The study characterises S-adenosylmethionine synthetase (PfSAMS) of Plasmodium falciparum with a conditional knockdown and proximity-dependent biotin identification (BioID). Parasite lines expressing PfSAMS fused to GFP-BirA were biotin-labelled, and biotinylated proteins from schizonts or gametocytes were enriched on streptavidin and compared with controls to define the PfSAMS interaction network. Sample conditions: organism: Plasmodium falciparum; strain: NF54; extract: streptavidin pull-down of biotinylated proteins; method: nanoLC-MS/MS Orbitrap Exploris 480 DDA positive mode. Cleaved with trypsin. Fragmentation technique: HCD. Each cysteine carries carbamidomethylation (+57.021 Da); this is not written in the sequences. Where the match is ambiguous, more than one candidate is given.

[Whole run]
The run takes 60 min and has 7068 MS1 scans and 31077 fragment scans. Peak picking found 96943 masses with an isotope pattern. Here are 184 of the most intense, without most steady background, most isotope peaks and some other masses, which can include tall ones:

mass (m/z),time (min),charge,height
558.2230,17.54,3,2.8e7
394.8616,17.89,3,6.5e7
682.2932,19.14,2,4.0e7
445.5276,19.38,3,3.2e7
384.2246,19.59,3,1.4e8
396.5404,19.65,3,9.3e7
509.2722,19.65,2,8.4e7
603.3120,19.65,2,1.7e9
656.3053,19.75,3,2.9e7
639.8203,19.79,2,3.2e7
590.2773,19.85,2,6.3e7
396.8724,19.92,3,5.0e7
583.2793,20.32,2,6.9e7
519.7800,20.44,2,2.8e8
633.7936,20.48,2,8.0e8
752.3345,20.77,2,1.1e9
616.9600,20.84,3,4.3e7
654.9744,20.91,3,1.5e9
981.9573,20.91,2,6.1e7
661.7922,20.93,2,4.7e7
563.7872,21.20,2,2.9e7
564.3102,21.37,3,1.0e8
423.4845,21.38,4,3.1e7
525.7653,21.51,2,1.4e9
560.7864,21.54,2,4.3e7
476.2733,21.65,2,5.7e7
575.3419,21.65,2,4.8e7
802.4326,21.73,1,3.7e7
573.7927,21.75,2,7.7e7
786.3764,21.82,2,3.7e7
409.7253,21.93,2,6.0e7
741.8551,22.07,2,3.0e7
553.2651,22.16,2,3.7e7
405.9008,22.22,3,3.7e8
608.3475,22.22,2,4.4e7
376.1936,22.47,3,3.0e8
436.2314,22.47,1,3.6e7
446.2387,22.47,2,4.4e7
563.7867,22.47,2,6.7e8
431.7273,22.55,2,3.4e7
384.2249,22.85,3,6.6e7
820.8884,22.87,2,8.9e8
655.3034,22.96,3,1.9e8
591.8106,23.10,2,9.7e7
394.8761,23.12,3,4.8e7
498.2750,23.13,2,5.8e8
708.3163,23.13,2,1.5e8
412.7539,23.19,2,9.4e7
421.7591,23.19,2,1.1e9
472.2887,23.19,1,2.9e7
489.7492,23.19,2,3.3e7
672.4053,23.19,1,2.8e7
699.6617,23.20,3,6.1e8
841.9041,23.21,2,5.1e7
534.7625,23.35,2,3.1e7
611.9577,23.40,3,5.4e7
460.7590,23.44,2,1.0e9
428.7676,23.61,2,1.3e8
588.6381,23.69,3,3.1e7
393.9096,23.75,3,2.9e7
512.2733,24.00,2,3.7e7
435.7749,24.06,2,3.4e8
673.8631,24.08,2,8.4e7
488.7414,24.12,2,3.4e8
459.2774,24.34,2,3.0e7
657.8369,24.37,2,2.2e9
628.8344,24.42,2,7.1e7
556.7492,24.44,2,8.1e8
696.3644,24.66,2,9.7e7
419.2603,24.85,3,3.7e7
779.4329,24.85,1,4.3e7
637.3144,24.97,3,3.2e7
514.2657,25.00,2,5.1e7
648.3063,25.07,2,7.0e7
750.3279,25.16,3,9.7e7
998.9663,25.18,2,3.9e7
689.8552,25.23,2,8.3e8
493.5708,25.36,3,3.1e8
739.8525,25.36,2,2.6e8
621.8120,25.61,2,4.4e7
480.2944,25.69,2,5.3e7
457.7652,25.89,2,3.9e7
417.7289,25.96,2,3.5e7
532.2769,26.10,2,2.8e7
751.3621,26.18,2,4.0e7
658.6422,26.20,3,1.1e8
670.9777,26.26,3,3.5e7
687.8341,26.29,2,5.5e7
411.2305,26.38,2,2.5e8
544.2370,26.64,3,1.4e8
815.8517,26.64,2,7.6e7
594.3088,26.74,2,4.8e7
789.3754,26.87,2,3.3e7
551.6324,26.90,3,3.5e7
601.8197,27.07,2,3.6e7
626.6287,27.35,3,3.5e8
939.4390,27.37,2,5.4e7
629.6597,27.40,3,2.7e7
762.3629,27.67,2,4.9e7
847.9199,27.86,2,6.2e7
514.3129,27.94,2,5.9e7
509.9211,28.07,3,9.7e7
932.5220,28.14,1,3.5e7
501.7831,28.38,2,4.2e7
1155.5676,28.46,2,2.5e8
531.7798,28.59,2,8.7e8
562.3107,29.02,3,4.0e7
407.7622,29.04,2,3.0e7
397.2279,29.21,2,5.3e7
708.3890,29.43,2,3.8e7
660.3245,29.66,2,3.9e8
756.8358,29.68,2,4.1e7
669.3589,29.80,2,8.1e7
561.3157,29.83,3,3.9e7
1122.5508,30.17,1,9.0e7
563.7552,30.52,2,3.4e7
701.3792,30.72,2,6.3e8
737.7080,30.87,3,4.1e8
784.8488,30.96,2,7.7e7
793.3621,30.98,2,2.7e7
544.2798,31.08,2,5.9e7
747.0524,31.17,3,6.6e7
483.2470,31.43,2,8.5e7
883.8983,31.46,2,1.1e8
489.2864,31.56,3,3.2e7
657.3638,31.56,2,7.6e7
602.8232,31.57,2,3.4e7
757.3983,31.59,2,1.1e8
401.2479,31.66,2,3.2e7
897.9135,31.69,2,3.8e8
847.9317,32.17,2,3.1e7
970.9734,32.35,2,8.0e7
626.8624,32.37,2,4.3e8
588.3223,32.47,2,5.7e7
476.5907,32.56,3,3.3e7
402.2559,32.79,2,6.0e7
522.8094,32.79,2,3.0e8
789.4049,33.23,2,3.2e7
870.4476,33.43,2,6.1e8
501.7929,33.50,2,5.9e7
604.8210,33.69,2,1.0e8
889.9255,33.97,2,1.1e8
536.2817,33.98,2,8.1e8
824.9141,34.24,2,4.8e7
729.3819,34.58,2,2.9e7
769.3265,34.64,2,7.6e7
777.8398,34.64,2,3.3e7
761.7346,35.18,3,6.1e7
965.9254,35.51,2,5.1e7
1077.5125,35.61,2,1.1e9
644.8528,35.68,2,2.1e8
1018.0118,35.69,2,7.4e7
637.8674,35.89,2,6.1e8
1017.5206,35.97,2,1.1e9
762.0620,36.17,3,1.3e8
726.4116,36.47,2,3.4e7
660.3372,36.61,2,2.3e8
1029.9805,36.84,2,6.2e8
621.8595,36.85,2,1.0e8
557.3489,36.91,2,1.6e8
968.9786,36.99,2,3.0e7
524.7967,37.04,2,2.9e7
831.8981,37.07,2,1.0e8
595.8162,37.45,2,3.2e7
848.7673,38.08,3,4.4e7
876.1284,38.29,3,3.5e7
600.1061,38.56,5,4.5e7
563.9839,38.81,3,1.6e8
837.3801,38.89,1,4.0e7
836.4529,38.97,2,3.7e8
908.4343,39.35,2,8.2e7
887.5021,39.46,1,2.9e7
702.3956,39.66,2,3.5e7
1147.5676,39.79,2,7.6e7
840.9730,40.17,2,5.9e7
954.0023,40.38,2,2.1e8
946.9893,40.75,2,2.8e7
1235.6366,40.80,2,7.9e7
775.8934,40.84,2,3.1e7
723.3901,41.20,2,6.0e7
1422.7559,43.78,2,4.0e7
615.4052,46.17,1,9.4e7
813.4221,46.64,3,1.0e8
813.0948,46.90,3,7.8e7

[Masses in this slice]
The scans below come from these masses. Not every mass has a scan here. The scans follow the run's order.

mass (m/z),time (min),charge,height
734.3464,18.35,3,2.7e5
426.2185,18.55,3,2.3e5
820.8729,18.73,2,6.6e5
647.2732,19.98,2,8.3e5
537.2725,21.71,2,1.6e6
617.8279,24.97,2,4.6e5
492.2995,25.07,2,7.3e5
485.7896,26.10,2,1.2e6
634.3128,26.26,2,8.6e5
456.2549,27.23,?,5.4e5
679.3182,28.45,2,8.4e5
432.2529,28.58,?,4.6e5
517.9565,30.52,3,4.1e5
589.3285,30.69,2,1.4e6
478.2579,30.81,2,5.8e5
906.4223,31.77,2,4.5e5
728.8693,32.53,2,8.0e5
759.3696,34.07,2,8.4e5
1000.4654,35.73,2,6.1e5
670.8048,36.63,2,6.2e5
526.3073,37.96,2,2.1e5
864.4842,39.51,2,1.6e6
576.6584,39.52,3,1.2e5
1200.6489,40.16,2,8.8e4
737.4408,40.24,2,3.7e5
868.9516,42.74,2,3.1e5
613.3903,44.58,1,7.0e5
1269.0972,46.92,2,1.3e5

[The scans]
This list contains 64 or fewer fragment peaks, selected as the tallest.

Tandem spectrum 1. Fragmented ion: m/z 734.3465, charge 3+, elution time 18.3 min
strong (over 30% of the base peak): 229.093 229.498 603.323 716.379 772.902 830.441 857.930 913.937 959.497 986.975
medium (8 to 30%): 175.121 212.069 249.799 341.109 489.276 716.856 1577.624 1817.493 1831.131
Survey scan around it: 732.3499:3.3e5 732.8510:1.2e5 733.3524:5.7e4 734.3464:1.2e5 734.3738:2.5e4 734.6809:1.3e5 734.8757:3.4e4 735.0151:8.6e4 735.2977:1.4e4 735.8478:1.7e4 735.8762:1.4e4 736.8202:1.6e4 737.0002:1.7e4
Putative peptide: NNEEGNLNNDKENINSNIR - 0.90
Marked peaks: 857.930 y15++, 603.323 y5+, 229.093 b2+, 830.441 y7+, 959.497 y8+, 913.937 y16-NH3++, 986.975 y17++, 175.121 y1+, 212.069 b2-NH3+, 341.109 b3-NH3+, 489.276 y4+

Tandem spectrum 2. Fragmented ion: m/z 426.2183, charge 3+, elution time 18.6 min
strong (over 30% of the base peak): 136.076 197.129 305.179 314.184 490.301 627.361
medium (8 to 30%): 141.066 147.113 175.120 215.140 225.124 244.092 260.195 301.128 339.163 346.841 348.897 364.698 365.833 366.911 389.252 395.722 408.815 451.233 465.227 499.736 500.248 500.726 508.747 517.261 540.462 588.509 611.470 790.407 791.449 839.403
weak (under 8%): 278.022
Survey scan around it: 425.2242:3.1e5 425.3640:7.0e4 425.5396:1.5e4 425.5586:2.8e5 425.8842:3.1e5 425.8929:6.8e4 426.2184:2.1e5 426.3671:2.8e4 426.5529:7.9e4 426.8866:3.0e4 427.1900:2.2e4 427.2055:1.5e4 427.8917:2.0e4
Putative peptide: none found

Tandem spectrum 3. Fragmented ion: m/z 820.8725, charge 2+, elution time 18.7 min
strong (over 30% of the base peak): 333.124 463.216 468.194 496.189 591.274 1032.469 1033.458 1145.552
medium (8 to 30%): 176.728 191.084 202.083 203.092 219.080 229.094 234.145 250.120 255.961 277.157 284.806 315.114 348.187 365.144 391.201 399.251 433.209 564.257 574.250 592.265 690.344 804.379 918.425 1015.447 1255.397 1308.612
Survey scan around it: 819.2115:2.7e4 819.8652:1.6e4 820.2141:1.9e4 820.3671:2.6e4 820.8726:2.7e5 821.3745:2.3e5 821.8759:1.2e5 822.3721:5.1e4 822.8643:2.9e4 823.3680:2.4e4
Putative peptide: MSNYINNNVQDNSK - 0.99
Marked peaks: 1032.469 y9+, 333.124 b3+, 1145.552 y10+, 1033.458 b9-NH3+, 496.189 b4+, 468.194 a4+, 591.274 y5+, 463.216 y4+, 574.250 y5-NH3+, 1015.447 y9-NH3+, 804.379 y7+, 918.425 y8+, 365.144 int. SNY, 348.187 y3+, 1308.612 y11+, 315.114 b3-H2O+, 690.344 y6+, 219.080 b2+, 391.201 int. NYI, 234.145 y2+, 277.157 int. YI, 229.094 int. NN, 202.083 int. SN, 191.084 a2+

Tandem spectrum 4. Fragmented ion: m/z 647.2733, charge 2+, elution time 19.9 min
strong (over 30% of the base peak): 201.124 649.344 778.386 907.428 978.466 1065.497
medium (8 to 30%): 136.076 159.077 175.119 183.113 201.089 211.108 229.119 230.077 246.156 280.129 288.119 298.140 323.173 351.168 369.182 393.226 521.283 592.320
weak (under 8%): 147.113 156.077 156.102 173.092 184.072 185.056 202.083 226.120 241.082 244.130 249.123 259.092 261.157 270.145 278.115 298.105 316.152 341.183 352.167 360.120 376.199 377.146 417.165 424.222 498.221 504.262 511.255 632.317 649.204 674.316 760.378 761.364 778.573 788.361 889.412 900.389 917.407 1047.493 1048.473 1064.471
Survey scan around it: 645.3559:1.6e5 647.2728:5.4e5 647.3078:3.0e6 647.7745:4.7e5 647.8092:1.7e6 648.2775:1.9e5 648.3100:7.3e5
Putative peptide: NDFENYSYNK - 0.90
Marked peaks: 230.077 b2+, 136.076 immonium Y, 788.361 y6+, 202.083 a2+, 261.157 y2+, 511.255 y4+, 917.407 y7+, 147.113 y1+, 1064.471 y8+, 674.316 y5+, 424.222 y3+, 377.146 b3+, 360.120 b3-NH3+, 900.389 y7-NH3+, 244.130 y2-NH3+

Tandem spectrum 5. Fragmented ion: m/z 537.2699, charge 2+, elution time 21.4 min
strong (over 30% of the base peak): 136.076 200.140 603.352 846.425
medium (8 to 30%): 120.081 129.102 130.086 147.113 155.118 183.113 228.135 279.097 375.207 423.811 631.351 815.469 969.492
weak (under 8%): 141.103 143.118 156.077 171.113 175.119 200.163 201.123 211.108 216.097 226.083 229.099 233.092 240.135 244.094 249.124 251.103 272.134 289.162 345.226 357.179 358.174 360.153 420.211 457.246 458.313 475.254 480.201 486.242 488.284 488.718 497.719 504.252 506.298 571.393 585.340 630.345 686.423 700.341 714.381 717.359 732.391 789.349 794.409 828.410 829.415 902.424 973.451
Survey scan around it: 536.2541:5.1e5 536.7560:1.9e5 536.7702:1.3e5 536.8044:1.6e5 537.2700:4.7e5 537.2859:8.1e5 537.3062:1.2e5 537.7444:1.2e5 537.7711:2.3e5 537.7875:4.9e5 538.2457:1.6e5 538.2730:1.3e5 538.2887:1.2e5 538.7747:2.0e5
Putative peptide: NLENVEPMK - 0.98
Marked peaks: 200.140 a2+, 129.102 y1-H2O+, 375.207 y3+, 228.135 b2+, 147.113 y1+, 130.086 y1-NH3+, 717.359 y6+, 486.242 y4-H2O+, 211.108 b2-NH3+, 504.252 y4+, 357.179 b3+, 700.341 y6-NH3+

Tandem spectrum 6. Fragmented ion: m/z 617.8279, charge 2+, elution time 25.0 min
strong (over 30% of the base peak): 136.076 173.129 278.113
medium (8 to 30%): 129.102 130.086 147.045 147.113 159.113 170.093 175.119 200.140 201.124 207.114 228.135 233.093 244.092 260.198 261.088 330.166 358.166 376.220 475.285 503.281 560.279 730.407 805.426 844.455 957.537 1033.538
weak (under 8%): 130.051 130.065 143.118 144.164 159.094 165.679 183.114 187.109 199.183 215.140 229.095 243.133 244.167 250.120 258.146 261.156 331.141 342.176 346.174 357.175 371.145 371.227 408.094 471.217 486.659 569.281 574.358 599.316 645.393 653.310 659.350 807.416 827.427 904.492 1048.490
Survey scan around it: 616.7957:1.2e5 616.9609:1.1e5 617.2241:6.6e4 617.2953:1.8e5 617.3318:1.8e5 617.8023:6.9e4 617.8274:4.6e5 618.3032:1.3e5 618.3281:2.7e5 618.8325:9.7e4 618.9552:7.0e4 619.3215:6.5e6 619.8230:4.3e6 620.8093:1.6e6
Putative peptide: YNINNINEIK - 0.99
Marked peaks: 136.076 immonium Y, 278.113 b2+, 129.102 y1-H2O+, 147.113 y1+, 844.455 y7+, 957.537 y8+, 503.281 y4+, 730.407 y6+, 130.086 y1-NH3+, 261.088 b2-NH3+, 260.198 y2+, 342.176 int. NIN, 357.175 int. INE, 250.120 a2+, 827.427 y7-NH3+, 471.217 int. NINE, 371.227 y3-H2O+

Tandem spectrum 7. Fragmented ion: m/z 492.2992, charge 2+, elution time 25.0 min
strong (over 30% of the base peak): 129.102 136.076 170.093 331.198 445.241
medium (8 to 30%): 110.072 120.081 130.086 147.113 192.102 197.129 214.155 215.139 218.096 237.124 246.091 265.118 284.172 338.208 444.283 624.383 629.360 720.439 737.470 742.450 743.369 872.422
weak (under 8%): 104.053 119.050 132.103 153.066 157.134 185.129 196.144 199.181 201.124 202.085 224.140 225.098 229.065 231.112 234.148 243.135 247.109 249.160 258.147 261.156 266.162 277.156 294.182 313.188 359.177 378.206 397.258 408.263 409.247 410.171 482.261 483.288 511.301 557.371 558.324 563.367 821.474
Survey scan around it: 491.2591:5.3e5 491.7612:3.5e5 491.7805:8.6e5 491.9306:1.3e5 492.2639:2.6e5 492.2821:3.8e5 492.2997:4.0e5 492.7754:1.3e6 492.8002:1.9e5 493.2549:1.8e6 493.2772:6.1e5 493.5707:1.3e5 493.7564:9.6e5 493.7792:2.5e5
Putative peptide: QIIAIPSNK - 0.99
Marked peaks: 445.241 y4+, 129.102 y1-H2O+, 147.113 y1+, 214.155 a2+, 130.086 y1-NH3+, 742.450 y7+, 629.360 y6+, 338.208 b3-NH3+, 224.140 b2-H2O+, 483.288 precursor-H2O++, 558.324 y5+, 409.247 b4-NH3+, 408.263 b4-H2O+, 261.156 y2+
Probably mixed in: NMLLNLHK (2+), giving 246.091 b2+, 284.172 y2+, 359.177 b3+, 397.258 y3+, 511.301 y4+, 624.383 y5+, 737.470 y6+

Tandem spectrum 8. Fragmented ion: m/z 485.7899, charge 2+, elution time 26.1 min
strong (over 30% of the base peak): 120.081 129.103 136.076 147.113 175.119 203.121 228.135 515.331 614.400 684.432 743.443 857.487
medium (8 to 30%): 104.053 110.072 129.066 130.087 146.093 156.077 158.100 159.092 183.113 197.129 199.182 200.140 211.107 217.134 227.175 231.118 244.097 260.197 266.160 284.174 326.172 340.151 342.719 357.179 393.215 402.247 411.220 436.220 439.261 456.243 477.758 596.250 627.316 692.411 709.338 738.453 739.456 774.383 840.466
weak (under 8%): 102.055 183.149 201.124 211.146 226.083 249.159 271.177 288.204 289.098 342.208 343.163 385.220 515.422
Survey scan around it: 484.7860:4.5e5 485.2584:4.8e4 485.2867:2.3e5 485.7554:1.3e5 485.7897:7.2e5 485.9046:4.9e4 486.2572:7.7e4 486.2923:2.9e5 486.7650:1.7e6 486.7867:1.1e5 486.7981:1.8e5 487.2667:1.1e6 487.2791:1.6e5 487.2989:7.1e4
Putative peptide: LNEVINIR - 0.99
Marked peaks: 515.331 y4+, 743.443 y6+, 614.400 y5+, 857.487 y7+, 228.135 b2+, 175.119 y1+, 402.247 y3+, 211.107 b2-NH3+, 200.140 a2+, 357.179 b3+, 340.151 b3-NH3+, 840.466 y7-NH3+, 456.243 b4+, 343.163 int. NEV, 288.204 y2+, 102.055 immonium E, 385.220 y3-NH3+, 271.177 y2-NH3+

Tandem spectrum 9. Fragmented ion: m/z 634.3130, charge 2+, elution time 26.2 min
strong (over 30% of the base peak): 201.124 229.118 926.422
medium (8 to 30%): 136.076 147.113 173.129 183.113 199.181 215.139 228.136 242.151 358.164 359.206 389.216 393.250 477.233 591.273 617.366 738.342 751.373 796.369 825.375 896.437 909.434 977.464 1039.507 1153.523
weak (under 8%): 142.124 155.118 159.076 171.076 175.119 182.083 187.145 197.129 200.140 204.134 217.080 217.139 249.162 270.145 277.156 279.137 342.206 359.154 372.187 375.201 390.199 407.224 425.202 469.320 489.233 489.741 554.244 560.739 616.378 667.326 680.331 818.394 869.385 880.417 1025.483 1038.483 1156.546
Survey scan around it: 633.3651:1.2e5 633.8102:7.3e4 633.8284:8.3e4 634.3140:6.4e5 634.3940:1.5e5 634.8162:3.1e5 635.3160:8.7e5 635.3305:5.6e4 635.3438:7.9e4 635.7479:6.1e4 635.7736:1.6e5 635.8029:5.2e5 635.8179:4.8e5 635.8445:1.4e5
Putative peptide: DIITSFNSNEK - 0.99
Marked peaks: 201.124 a2+, 926.422 y8+, 229.118 b2+, 825.375 y7+, 1039.507 y9+, 147.113 y1+, 215.139 int. IT, 738.342 y6+, 477.233 y4+, 591.273 y5+, 390.199 y3+, 197.129 int. IT-H2O, 187.145 int. IT-CO, 342.206 b3+, 372.187 y3-H2O+
Probably mixed in: IDEIEIEYDK (2+), giving 358.164 b3+, 425.202 y3+, 554.244 y4+, 667.326 y5+, 796.369 y6+, 1153.523 y9+

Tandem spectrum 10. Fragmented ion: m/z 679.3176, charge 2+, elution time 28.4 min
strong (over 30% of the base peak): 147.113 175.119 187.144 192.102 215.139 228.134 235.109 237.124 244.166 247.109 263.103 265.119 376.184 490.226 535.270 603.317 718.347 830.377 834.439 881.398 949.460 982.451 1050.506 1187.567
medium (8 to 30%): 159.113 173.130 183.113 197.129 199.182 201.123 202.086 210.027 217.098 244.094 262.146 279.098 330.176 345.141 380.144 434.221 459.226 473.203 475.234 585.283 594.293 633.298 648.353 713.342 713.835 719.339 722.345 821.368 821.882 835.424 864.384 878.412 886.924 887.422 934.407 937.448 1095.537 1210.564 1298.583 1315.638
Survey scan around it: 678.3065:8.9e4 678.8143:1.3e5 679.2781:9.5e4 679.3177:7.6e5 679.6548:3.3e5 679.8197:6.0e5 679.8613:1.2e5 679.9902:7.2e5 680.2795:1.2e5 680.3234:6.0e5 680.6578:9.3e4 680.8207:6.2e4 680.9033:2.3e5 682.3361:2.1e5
Putative peptide: FDITYDINNDK - 0.99
Marked peaks: 982.451 b8+, 263.103 b2+, 881.398 y7+, 235.109 a2+, 376.184 b3+, 718.347 y6+, 603.317 y5+, 490.226 y4+, 147.113 y1+, 473.203 y4-NH3+, 1095.537 y9+, 380.144 int. TYD, 459.226 b4-H2O+, 1210.564 y10+, 864.384 y7-NH3+
Probably mixed in: YTITDQQHTDWITCVR (3+), giving 175.119 y1+, 265.119 b2+, 434.221 y3+, 535.270 y4+, 648.353 y5+, 949.460 y7+, 1050.506 y8+, 1187.567 y9+

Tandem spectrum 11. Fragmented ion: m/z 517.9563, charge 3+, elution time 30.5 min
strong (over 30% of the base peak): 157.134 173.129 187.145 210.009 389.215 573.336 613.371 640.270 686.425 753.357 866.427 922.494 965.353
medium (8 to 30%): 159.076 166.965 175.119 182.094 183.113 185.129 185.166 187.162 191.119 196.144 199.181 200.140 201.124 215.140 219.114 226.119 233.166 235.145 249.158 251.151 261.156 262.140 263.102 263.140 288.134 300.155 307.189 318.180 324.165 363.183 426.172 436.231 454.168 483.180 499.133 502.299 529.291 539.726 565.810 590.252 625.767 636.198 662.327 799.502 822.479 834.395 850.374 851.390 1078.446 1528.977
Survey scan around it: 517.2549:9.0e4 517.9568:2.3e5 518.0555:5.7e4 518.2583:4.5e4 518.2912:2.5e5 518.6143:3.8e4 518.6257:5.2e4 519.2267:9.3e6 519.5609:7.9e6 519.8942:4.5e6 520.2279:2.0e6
Putative peptide: SVHSNDIIIALAGNK - 0.99
Marked peaks: 753.357 b7+, 640.270 b6+, 573.336 y6+, 686.425 y7+, 866.427 b8+, 389.215 y4+, 502.299 y5+, 261.156 y2+, 318.180 y3+, 799.502 y8+, 454.168 int. HSND, 324.165 b3+

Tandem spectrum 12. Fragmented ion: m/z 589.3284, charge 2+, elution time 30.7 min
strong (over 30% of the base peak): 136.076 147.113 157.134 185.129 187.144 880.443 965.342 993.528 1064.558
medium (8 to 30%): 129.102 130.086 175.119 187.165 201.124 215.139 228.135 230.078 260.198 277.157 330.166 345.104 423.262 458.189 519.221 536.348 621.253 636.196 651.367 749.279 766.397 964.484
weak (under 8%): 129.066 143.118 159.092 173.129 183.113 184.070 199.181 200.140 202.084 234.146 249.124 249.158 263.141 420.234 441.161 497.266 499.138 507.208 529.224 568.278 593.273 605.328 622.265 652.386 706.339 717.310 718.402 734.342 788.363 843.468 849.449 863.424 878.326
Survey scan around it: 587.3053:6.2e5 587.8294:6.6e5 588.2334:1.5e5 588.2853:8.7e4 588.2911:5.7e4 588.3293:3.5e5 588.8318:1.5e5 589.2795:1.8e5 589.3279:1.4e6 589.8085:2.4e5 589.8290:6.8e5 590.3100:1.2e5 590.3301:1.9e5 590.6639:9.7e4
Putative peptide: IALNDDLYIK - 0.99
Marked peaks: 157.134 a2+, 185.129 b2+, 880.443 y7+, 1064.558 y9+, 993.528 y8+, 147.113 y1+, 136.076 immonium Y, 129.102 y1-H2O+, 766.397 y6+, 260.198 y2+, 458.189 int. LNDD, 423.262 y3+, 536.348 y4+, 130.086 y1-NH3+, 345.104 int. NDD, 228.135 int. LN, 651.367 y5+, 230.078 int. ND, 277.157 int. LY, 863.424 y7-NH3+, 200.140 int. LN-CO, 497.266 y8++, 249.158 int. LY-CO, 507.208 int. DDLY, 202.084 int. ND-CO

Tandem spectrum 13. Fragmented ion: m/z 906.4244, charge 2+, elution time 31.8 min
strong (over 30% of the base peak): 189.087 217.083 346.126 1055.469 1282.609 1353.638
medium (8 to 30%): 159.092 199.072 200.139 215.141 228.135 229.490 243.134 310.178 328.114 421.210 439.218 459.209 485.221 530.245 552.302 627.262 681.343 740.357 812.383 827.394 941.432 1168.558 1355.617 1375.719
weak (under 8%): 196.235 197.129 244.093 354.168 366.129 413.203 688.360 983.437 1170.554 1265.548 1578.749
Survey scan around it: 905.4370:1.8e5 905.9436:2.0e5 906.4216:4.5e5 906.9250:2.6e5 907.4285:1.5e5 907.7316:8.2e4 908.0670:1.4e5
Putative peptide: SEELANLNEMELEYK - 0.99
Marked peaks: 217.083 b2+, 346.126 b3+, 1055.469 y8+, 1282.609 y10+, 189.087 a2+, 1353.638 y11+, 310.178 y2+, 1168.558 y9+, 421.210 y3-H2O+, 199.072 b2-H2O+, 941.432 y7+, 243.134 int. EL, 459.209 b4+, 552.302 y4+, 812.383 y6+, 627.262 b6-NH3+, 681.343 y5+, 215.141 int. EL-CO, 530.245 b5+, 439.218 y3+, 228.135 int. NL, 328.114 b3-H2O+, 740.357 b7-NH3+, 1355.617 b12-H2O+, 200.139 int. NL-CO, 244.093 int. NE, 1578.749 y13-NH3+, 983.437 b9-NH3+

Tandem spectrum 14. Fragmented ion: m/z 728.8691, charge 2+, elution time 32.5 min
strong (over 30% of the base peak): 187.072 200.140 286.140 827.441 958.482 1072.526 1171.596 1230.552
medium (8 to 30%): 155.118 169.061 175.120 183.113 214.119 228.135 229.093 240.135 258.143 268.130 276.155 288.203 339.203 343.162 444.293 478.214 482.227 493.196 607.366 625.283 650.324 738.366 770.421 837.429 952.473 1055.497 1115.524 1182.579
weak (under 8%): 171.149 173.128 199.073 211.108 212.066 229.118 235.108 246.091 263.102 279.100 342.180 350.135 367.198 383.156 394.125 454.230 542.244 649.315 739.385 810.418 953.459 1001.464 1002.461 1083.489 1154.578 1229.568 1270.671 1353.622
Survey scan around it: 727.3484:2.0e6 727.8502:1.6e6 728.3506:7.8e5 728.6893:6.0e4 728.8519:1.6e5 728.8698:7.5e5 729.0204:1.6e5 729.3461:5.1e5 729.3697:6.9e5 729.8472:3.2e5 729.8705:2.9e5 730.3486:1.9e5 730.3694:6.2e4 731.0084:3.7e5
Putative peptide: EGVVNMGYYGVLR - 0.99
Marked peaks: 827.441 y7+, 1072.526 y9+, 958.482 y8+, 286.140 b3+, 187.072 b2+, 1171.596 y10+, 169.061 b2-H2O+, 175.120 y1+, 1055.497 y9-NH3+, 258.143 a3+, 214.119 int. VN, 268.130 b3-H2O+, 770.421 y6+, 444.293 y4+, 482.227 b5-NH3+, 288.203 y2+, 367.198 b4-H2O+, 1154.578 y10-NH3+, 246.091 int. NM, 810.418 y7-NH3+, 1270.671 y11+
Probably mixed in: NIDYDVIFSDEK (2+), giving 228.135 b2+, 276.155 y2+, 343.162 b3+, 478.214 y4+, 625.283 y5+, 738.366 y6+, 1115.524 y9+, 1230.552 y10+

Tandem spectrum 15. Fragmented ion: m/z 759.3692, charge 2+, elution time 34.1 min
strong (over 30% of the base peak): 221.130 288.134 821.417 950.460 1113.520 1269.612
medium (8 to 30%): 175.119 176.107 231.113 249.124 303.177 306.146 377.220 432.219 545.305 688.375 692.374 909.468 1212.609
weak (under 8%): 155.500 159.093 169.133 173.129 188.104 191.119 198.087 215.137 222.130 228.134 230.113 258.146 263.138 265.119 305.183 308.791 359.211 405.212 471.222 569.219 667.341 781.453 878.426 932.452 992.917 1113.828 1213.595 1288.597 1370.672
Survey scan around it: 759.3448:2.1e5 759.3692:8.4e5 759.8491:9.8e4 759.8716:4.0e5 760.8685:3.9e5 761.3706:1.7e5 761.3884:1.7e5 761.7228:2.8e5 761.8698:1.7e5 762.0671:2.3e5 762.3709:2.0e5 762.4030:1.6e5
Putative peptide: FTGVYEEFIEGAR - 0.99
Marked peaks: 1113.520 y9+, 1269.612 y11+, 288.134 b3-H2O+, 950.460 y8+, 821.417 y7+, 221.130 a2+, 692.374 y6+, 377.220 a4+, 249.124 b2+, 231.113 b2-H2O+, 303.177 y3+, 306.146 b3+, 175.119 y1+, 432.219 y4+, 545.305 y5+, 258.146 int. TGV, 932.452 y8-H2O+, 263.138 int. VY, 1370.672 y12+, 405.212 b4+

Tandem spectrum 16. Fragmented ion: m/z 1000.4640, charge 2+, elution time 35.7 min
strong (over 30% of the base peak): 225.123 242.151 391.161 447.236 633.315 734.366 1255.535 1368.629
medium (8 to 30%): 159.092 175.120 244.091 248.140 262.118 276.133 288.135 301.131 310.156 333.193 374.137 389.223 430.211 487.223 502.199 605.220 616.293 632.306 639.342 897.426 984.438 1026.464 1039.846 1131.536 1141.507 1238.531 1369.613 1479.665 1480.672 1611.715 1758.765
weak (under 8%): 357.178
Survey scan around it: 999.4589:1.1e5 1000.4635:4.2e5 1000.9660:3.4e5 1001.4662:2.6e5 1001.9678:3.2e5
Putative peptide: IQFNEINDEYTWNWK - 0.99
Marked peaks: 242.151 b2+, 1255.535 y9+, 633.315 y4+, 734.366 y5+, 391.161 int. FNE, 447.236 y3+, 225.123 b2-NH3+, 1368.629 y10+, 159.092 immonium W, 333.193 y2+, 1758.765 y13+, 897.426 y6+, 1611.715 y12+, 1141.507 y8+, 262.118 int. FN, 632.306 b5+, 389.223 b3+, 1480.672 y11-H2O+ 13C, 430.211 y3-NH3+, 1026.464 y7+, 1238.531 y9-NH3+, 616.293 y4-NH3+, 301.131 int. WN, 1479.665 y11-H2O+, 276.133 int. QF, 248.140 int. QF-CO, 288.135 int. TW, 357.178 int. NEI

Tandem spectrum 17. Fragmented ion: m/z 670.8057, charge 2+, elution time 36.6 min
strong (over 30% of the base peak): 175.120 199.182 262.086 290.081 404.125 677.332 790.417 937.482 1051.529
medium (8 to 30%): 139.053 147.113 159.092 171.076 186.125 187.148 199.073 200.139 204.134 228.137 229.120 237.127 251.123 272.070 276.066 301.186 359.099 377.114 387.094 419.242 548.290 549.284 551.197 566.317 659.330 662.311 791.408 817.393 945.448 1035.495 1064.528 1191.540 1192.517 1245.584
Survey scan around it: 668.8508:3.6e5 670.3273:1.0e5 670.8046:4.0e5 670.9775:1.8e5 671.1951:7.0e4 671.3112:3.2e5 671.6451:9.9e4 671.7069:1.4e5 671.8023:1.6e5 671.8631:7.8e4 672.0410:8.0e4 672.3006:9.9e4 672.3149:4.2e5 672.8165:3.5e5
Putative peptide: CENFIEEMIR - 0.99
Marked peaks: 1051.529 y8+, 790.417 y6+, 677.332 y5+, 262.086 a2+, 937.482 y7+, 290.081 b2+, 404.125 b3+, 175.120 y1+, 548.290 y4+, 551.197 b4+, 419.242 y3+, 387.094 b3-NH3+, 272.070 b2-H2O+

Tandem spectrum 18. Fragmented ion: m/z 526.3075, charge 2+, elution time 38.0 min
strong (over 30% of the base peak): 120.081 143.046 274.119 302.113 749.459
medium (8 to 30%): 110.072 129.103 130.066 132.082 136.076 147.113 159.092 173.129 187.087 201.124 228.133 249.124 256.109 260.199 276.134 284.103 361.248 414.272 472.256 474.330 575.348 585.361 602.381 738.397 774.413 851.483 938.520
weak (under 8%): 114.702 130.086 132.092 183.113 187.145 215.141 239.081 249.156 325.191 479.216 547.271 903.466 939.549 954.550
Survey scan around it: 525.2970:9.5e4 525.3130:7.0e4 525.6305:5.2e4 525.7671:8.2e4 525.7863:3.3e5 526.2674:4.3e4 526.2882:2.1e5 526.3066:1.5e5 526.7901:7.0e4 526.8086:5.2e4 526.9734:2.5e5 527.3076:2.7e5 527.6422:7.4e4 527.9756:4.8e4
Putative peptide: ISIYDILSK - 0.85 or LSLDSYLLK - 0.10
The evidence is split between these peptides.
Marked peaks (best match): 147.113 y1+, 129.103 y1-H2O+, 938.520 y8+, 136.076 immonium Y, 201.124 b2+, 173.129 a2+, 738.397 y6+, 851.483 y7+, 575.348 y5+, 130.086 y1-NH3+, 183.113 b2-H2O+

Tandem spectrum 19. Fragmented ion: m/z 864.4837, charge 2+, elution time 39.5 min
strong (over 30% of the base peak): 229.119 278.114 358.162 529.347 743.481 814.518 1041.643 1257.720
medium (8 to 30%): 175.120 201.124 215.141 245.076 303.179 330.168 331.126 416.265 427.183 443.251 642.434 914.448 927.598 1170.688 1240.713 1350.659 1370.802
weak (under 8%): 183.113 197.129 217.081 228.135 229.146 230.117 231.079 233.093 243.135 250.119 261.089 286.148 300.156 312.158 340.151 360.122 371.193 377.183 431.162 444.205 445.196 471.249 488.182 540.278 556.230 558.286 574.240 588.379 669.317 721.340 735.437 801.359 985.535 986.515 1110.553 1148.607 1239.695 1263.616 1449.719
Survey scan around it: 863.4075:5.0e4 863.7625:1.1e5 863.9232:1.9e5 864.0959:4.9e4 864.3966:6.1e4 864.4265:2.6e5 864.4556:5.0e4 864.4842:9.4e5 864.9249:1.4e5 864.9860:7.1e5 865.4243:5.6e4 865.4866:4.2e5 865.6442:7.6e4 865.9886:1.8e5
Putative peptide: LDEISENLATIIIQR - 0.99
Marked peaks: 1257.720 y11+, 358.162 b3+, 814.518 y7+, 229.119 b2+, 1041.643 y9+, 743.481 y6+, 529.347 y4+, 927.598 y8+, 1170.688 y10+, 416.265 y3+, 245.076 int. DE, 303.179 y2+, 201.124 a2+, 175.120 y1+, 215.141 int. TI, 642.434 y5+, 1370.802 y12+, 330.168 a3+, 443.251 a4+, 331.126 int. SEN, 914.448 b8+, 197.129 int. TI-H2O, 471.249 b4+, 1239.695 y11-H2O+, 445.196 int. DEIS, 340.151 b3-H2O+, 801.359 b7+, 217.081 int. SE, 243.135 int. EI, 228.135 int. NL, 286.148 y2-NH3+, 558.286 b5+, 669.317 b6-H2O+

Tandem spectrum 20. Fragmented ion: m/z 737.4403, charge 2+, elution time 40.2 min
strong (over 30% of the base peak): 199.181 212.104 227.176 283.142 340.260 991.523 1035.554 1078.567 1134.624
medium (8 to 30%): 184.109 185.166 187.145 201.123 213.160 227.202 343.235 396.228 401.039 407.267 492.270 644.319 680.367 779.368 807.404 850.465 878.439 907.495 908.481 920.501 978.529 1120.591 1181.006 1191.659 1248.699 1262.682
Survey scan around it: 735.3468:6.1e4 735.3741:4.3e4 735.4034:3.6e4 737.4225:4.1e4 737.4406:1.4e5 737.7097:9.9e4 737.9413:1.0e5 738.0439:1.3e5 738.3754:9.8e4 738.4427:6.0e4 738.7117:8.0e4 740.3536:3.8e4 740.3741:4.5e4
Putative peptide: ILLVGAGGIGSEFLK - 0.99
Marked peaks: 227.176 b2+, 1035.554 y11+, 199.181 a2+, 1134.624 y12+, 340.260 b3+, 907.495 y9+, 185.166 int. LV-CO, 680.367 y6+, 213.160 int. LV, 978.529 y10+, 850.465 y8+, 407.267 y3+

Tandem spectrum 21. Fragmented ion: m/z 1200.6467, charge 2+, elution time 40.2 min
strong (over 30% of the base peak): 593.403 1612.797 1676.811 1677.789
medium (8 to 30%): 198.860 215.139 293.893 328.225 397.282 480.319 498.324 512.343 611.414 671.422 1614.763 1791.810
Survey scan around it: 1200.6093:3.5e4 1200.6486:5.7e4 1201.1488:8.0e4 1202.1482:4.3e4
Putative peptide: TIILAVLPANADM[Oxidation]STSDALQIAR - 0.90
Marked peaks: 1612.797 y16-CH4SO+, 1676.811 y16+, 593.403 b6-H2O+, 611.414 b6+, 328.225 b3+, 671.422 y6+, 512.343 b5+, 397.282 int. ILAV, 215.139 b2+

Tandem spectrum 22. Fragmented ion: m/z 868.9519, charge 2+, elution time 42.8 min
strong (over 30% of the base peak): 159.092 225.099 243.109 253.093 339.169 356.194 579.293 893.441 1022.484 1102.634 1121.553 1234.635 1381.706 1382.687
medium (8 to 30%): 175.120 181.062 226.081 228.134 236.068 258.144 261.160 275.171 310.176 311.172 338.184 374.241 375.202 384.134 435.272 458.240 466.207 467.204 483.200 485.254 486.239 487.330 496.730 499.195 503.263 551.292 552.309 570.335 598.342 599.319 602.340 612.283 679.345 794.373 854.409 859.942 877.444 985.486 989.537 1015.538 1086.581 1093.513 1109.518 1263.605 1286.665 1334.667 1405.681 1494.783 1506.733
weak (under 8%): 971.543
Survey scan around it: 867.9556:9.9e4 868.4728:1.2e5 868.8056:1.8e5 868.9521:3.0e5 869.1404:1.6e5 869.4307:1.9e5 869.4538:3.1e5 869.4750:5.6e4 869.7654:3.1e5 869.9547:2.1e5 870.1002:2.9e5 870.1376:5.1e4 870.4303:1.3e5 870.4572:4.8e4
Putative peptide: QNLFLVEVDEDFIR - 0.99
Marked peaks: 1121.553 y9+, 1022.484 y8+, 1234.635 y10+, 1381.706 y11+, 243.109 b2+, 893.441 y7+, 339.169 b3-NH3+, 356.194 b3+, 225.099 b2-H2O+, 1494.783 y12+, 486.239 b4-NH3+, 679.345 y5+, 435.272 y3+, 859.942 precursor-H2O++, 338.184 b3-H2O+, 794.373 y6+, 226.081 b2-NH3+, 599.319 b5-NH3+, 485.254 b4-H2O+, 175.120 y1+, 261.160 int. LF, 375.202 int. NLF, 503.263 b4+, 228.134 int. NL, 598.342 b5-H2O+
Probably mixed in: DHM[Oxidation]VLLEFVTAAGITHGMDELYK (3+), giving 253.093 b2+, 310.176 y2+, 499.195 b4+, 552.309 y4+, 612.283 b5+, 854.409 b7+, 1263.605 y11+, 1405.681 y13+, 1506.733 y14+

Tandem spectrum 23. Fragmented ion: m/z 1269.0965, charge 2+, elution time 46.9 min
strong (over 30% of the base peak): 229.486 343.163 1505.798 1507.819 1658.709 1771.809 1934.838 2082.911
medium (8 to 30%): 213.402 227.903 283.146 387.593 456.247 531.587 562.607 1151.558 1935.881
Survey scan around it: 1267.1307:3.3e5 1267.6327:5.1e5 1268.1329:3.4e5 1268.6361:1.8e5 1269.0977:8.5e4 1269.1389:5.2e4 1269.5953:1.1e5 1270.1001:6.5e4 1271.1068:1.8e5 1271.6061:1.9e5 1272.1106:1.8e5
Putative peptide: DINIFYIDDNYNEN[Deamidated]LFNMIR - 0.35 or DINIFYIDDNYNENLFN[Deamidated]MIR - 0.25 or DINIFYIDDNYN[Deamidated]ENLFNMIR - 0.25
Too few site-determining ions to place the modification firmly.
Marked peaks (best match): 343.163 b3+, 1771.809 y14+, 1658.709 y13+, 456.247 b4+, 1151.558 y9+

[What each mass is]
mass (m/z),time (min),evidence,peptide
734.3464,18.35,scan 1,NNEEGNLNNDKENINSNIR
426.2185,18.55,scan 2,unknown
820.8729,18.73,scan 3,MSNYINNNVQDNSK
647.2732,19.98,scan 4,NDFENYSYNK
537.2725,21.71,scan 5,NLENVEPMK
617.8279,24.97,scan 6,YNINNINEIK
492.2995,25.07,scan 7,QIIAIPSNK
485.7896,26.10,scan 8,LNEVINIR
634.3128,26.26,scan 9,DIITSFNSNEK
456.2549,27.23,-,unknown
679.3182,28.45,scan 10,FDITYDINNDK
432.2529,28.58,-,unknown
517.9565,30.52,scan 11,SVHSNDIIIALAGNK
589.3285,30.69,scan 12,IALNDDLYIK
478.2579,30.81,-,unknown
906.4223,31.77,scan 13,SEELANLNEMELEYK
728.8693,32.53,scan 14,EGVVNMGYYGVLR
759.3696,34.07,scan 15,FTGVYEEFIEGAR
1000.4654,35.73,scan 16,IQFNEINDEYTWNWK
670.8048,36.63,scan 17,CENFIEEMIR
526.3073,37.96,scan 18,ISIYDILSK
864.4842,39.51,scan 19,LDEISENLATIIIQR
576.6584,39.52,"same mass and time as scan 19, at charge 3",LDEISENLATIIIQR
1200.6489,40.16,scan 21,TIILAVLPANADM[Oxidation]STSDALQIAR
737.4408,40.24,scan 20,ILLVGAGGIGSEFLK
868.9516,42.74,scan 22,QNLFLVEVDEDFIR
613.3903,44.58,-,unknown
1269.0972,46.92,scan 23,DINIFYIDDNYNEN[Deamidated]LFNMIR (site uncertain)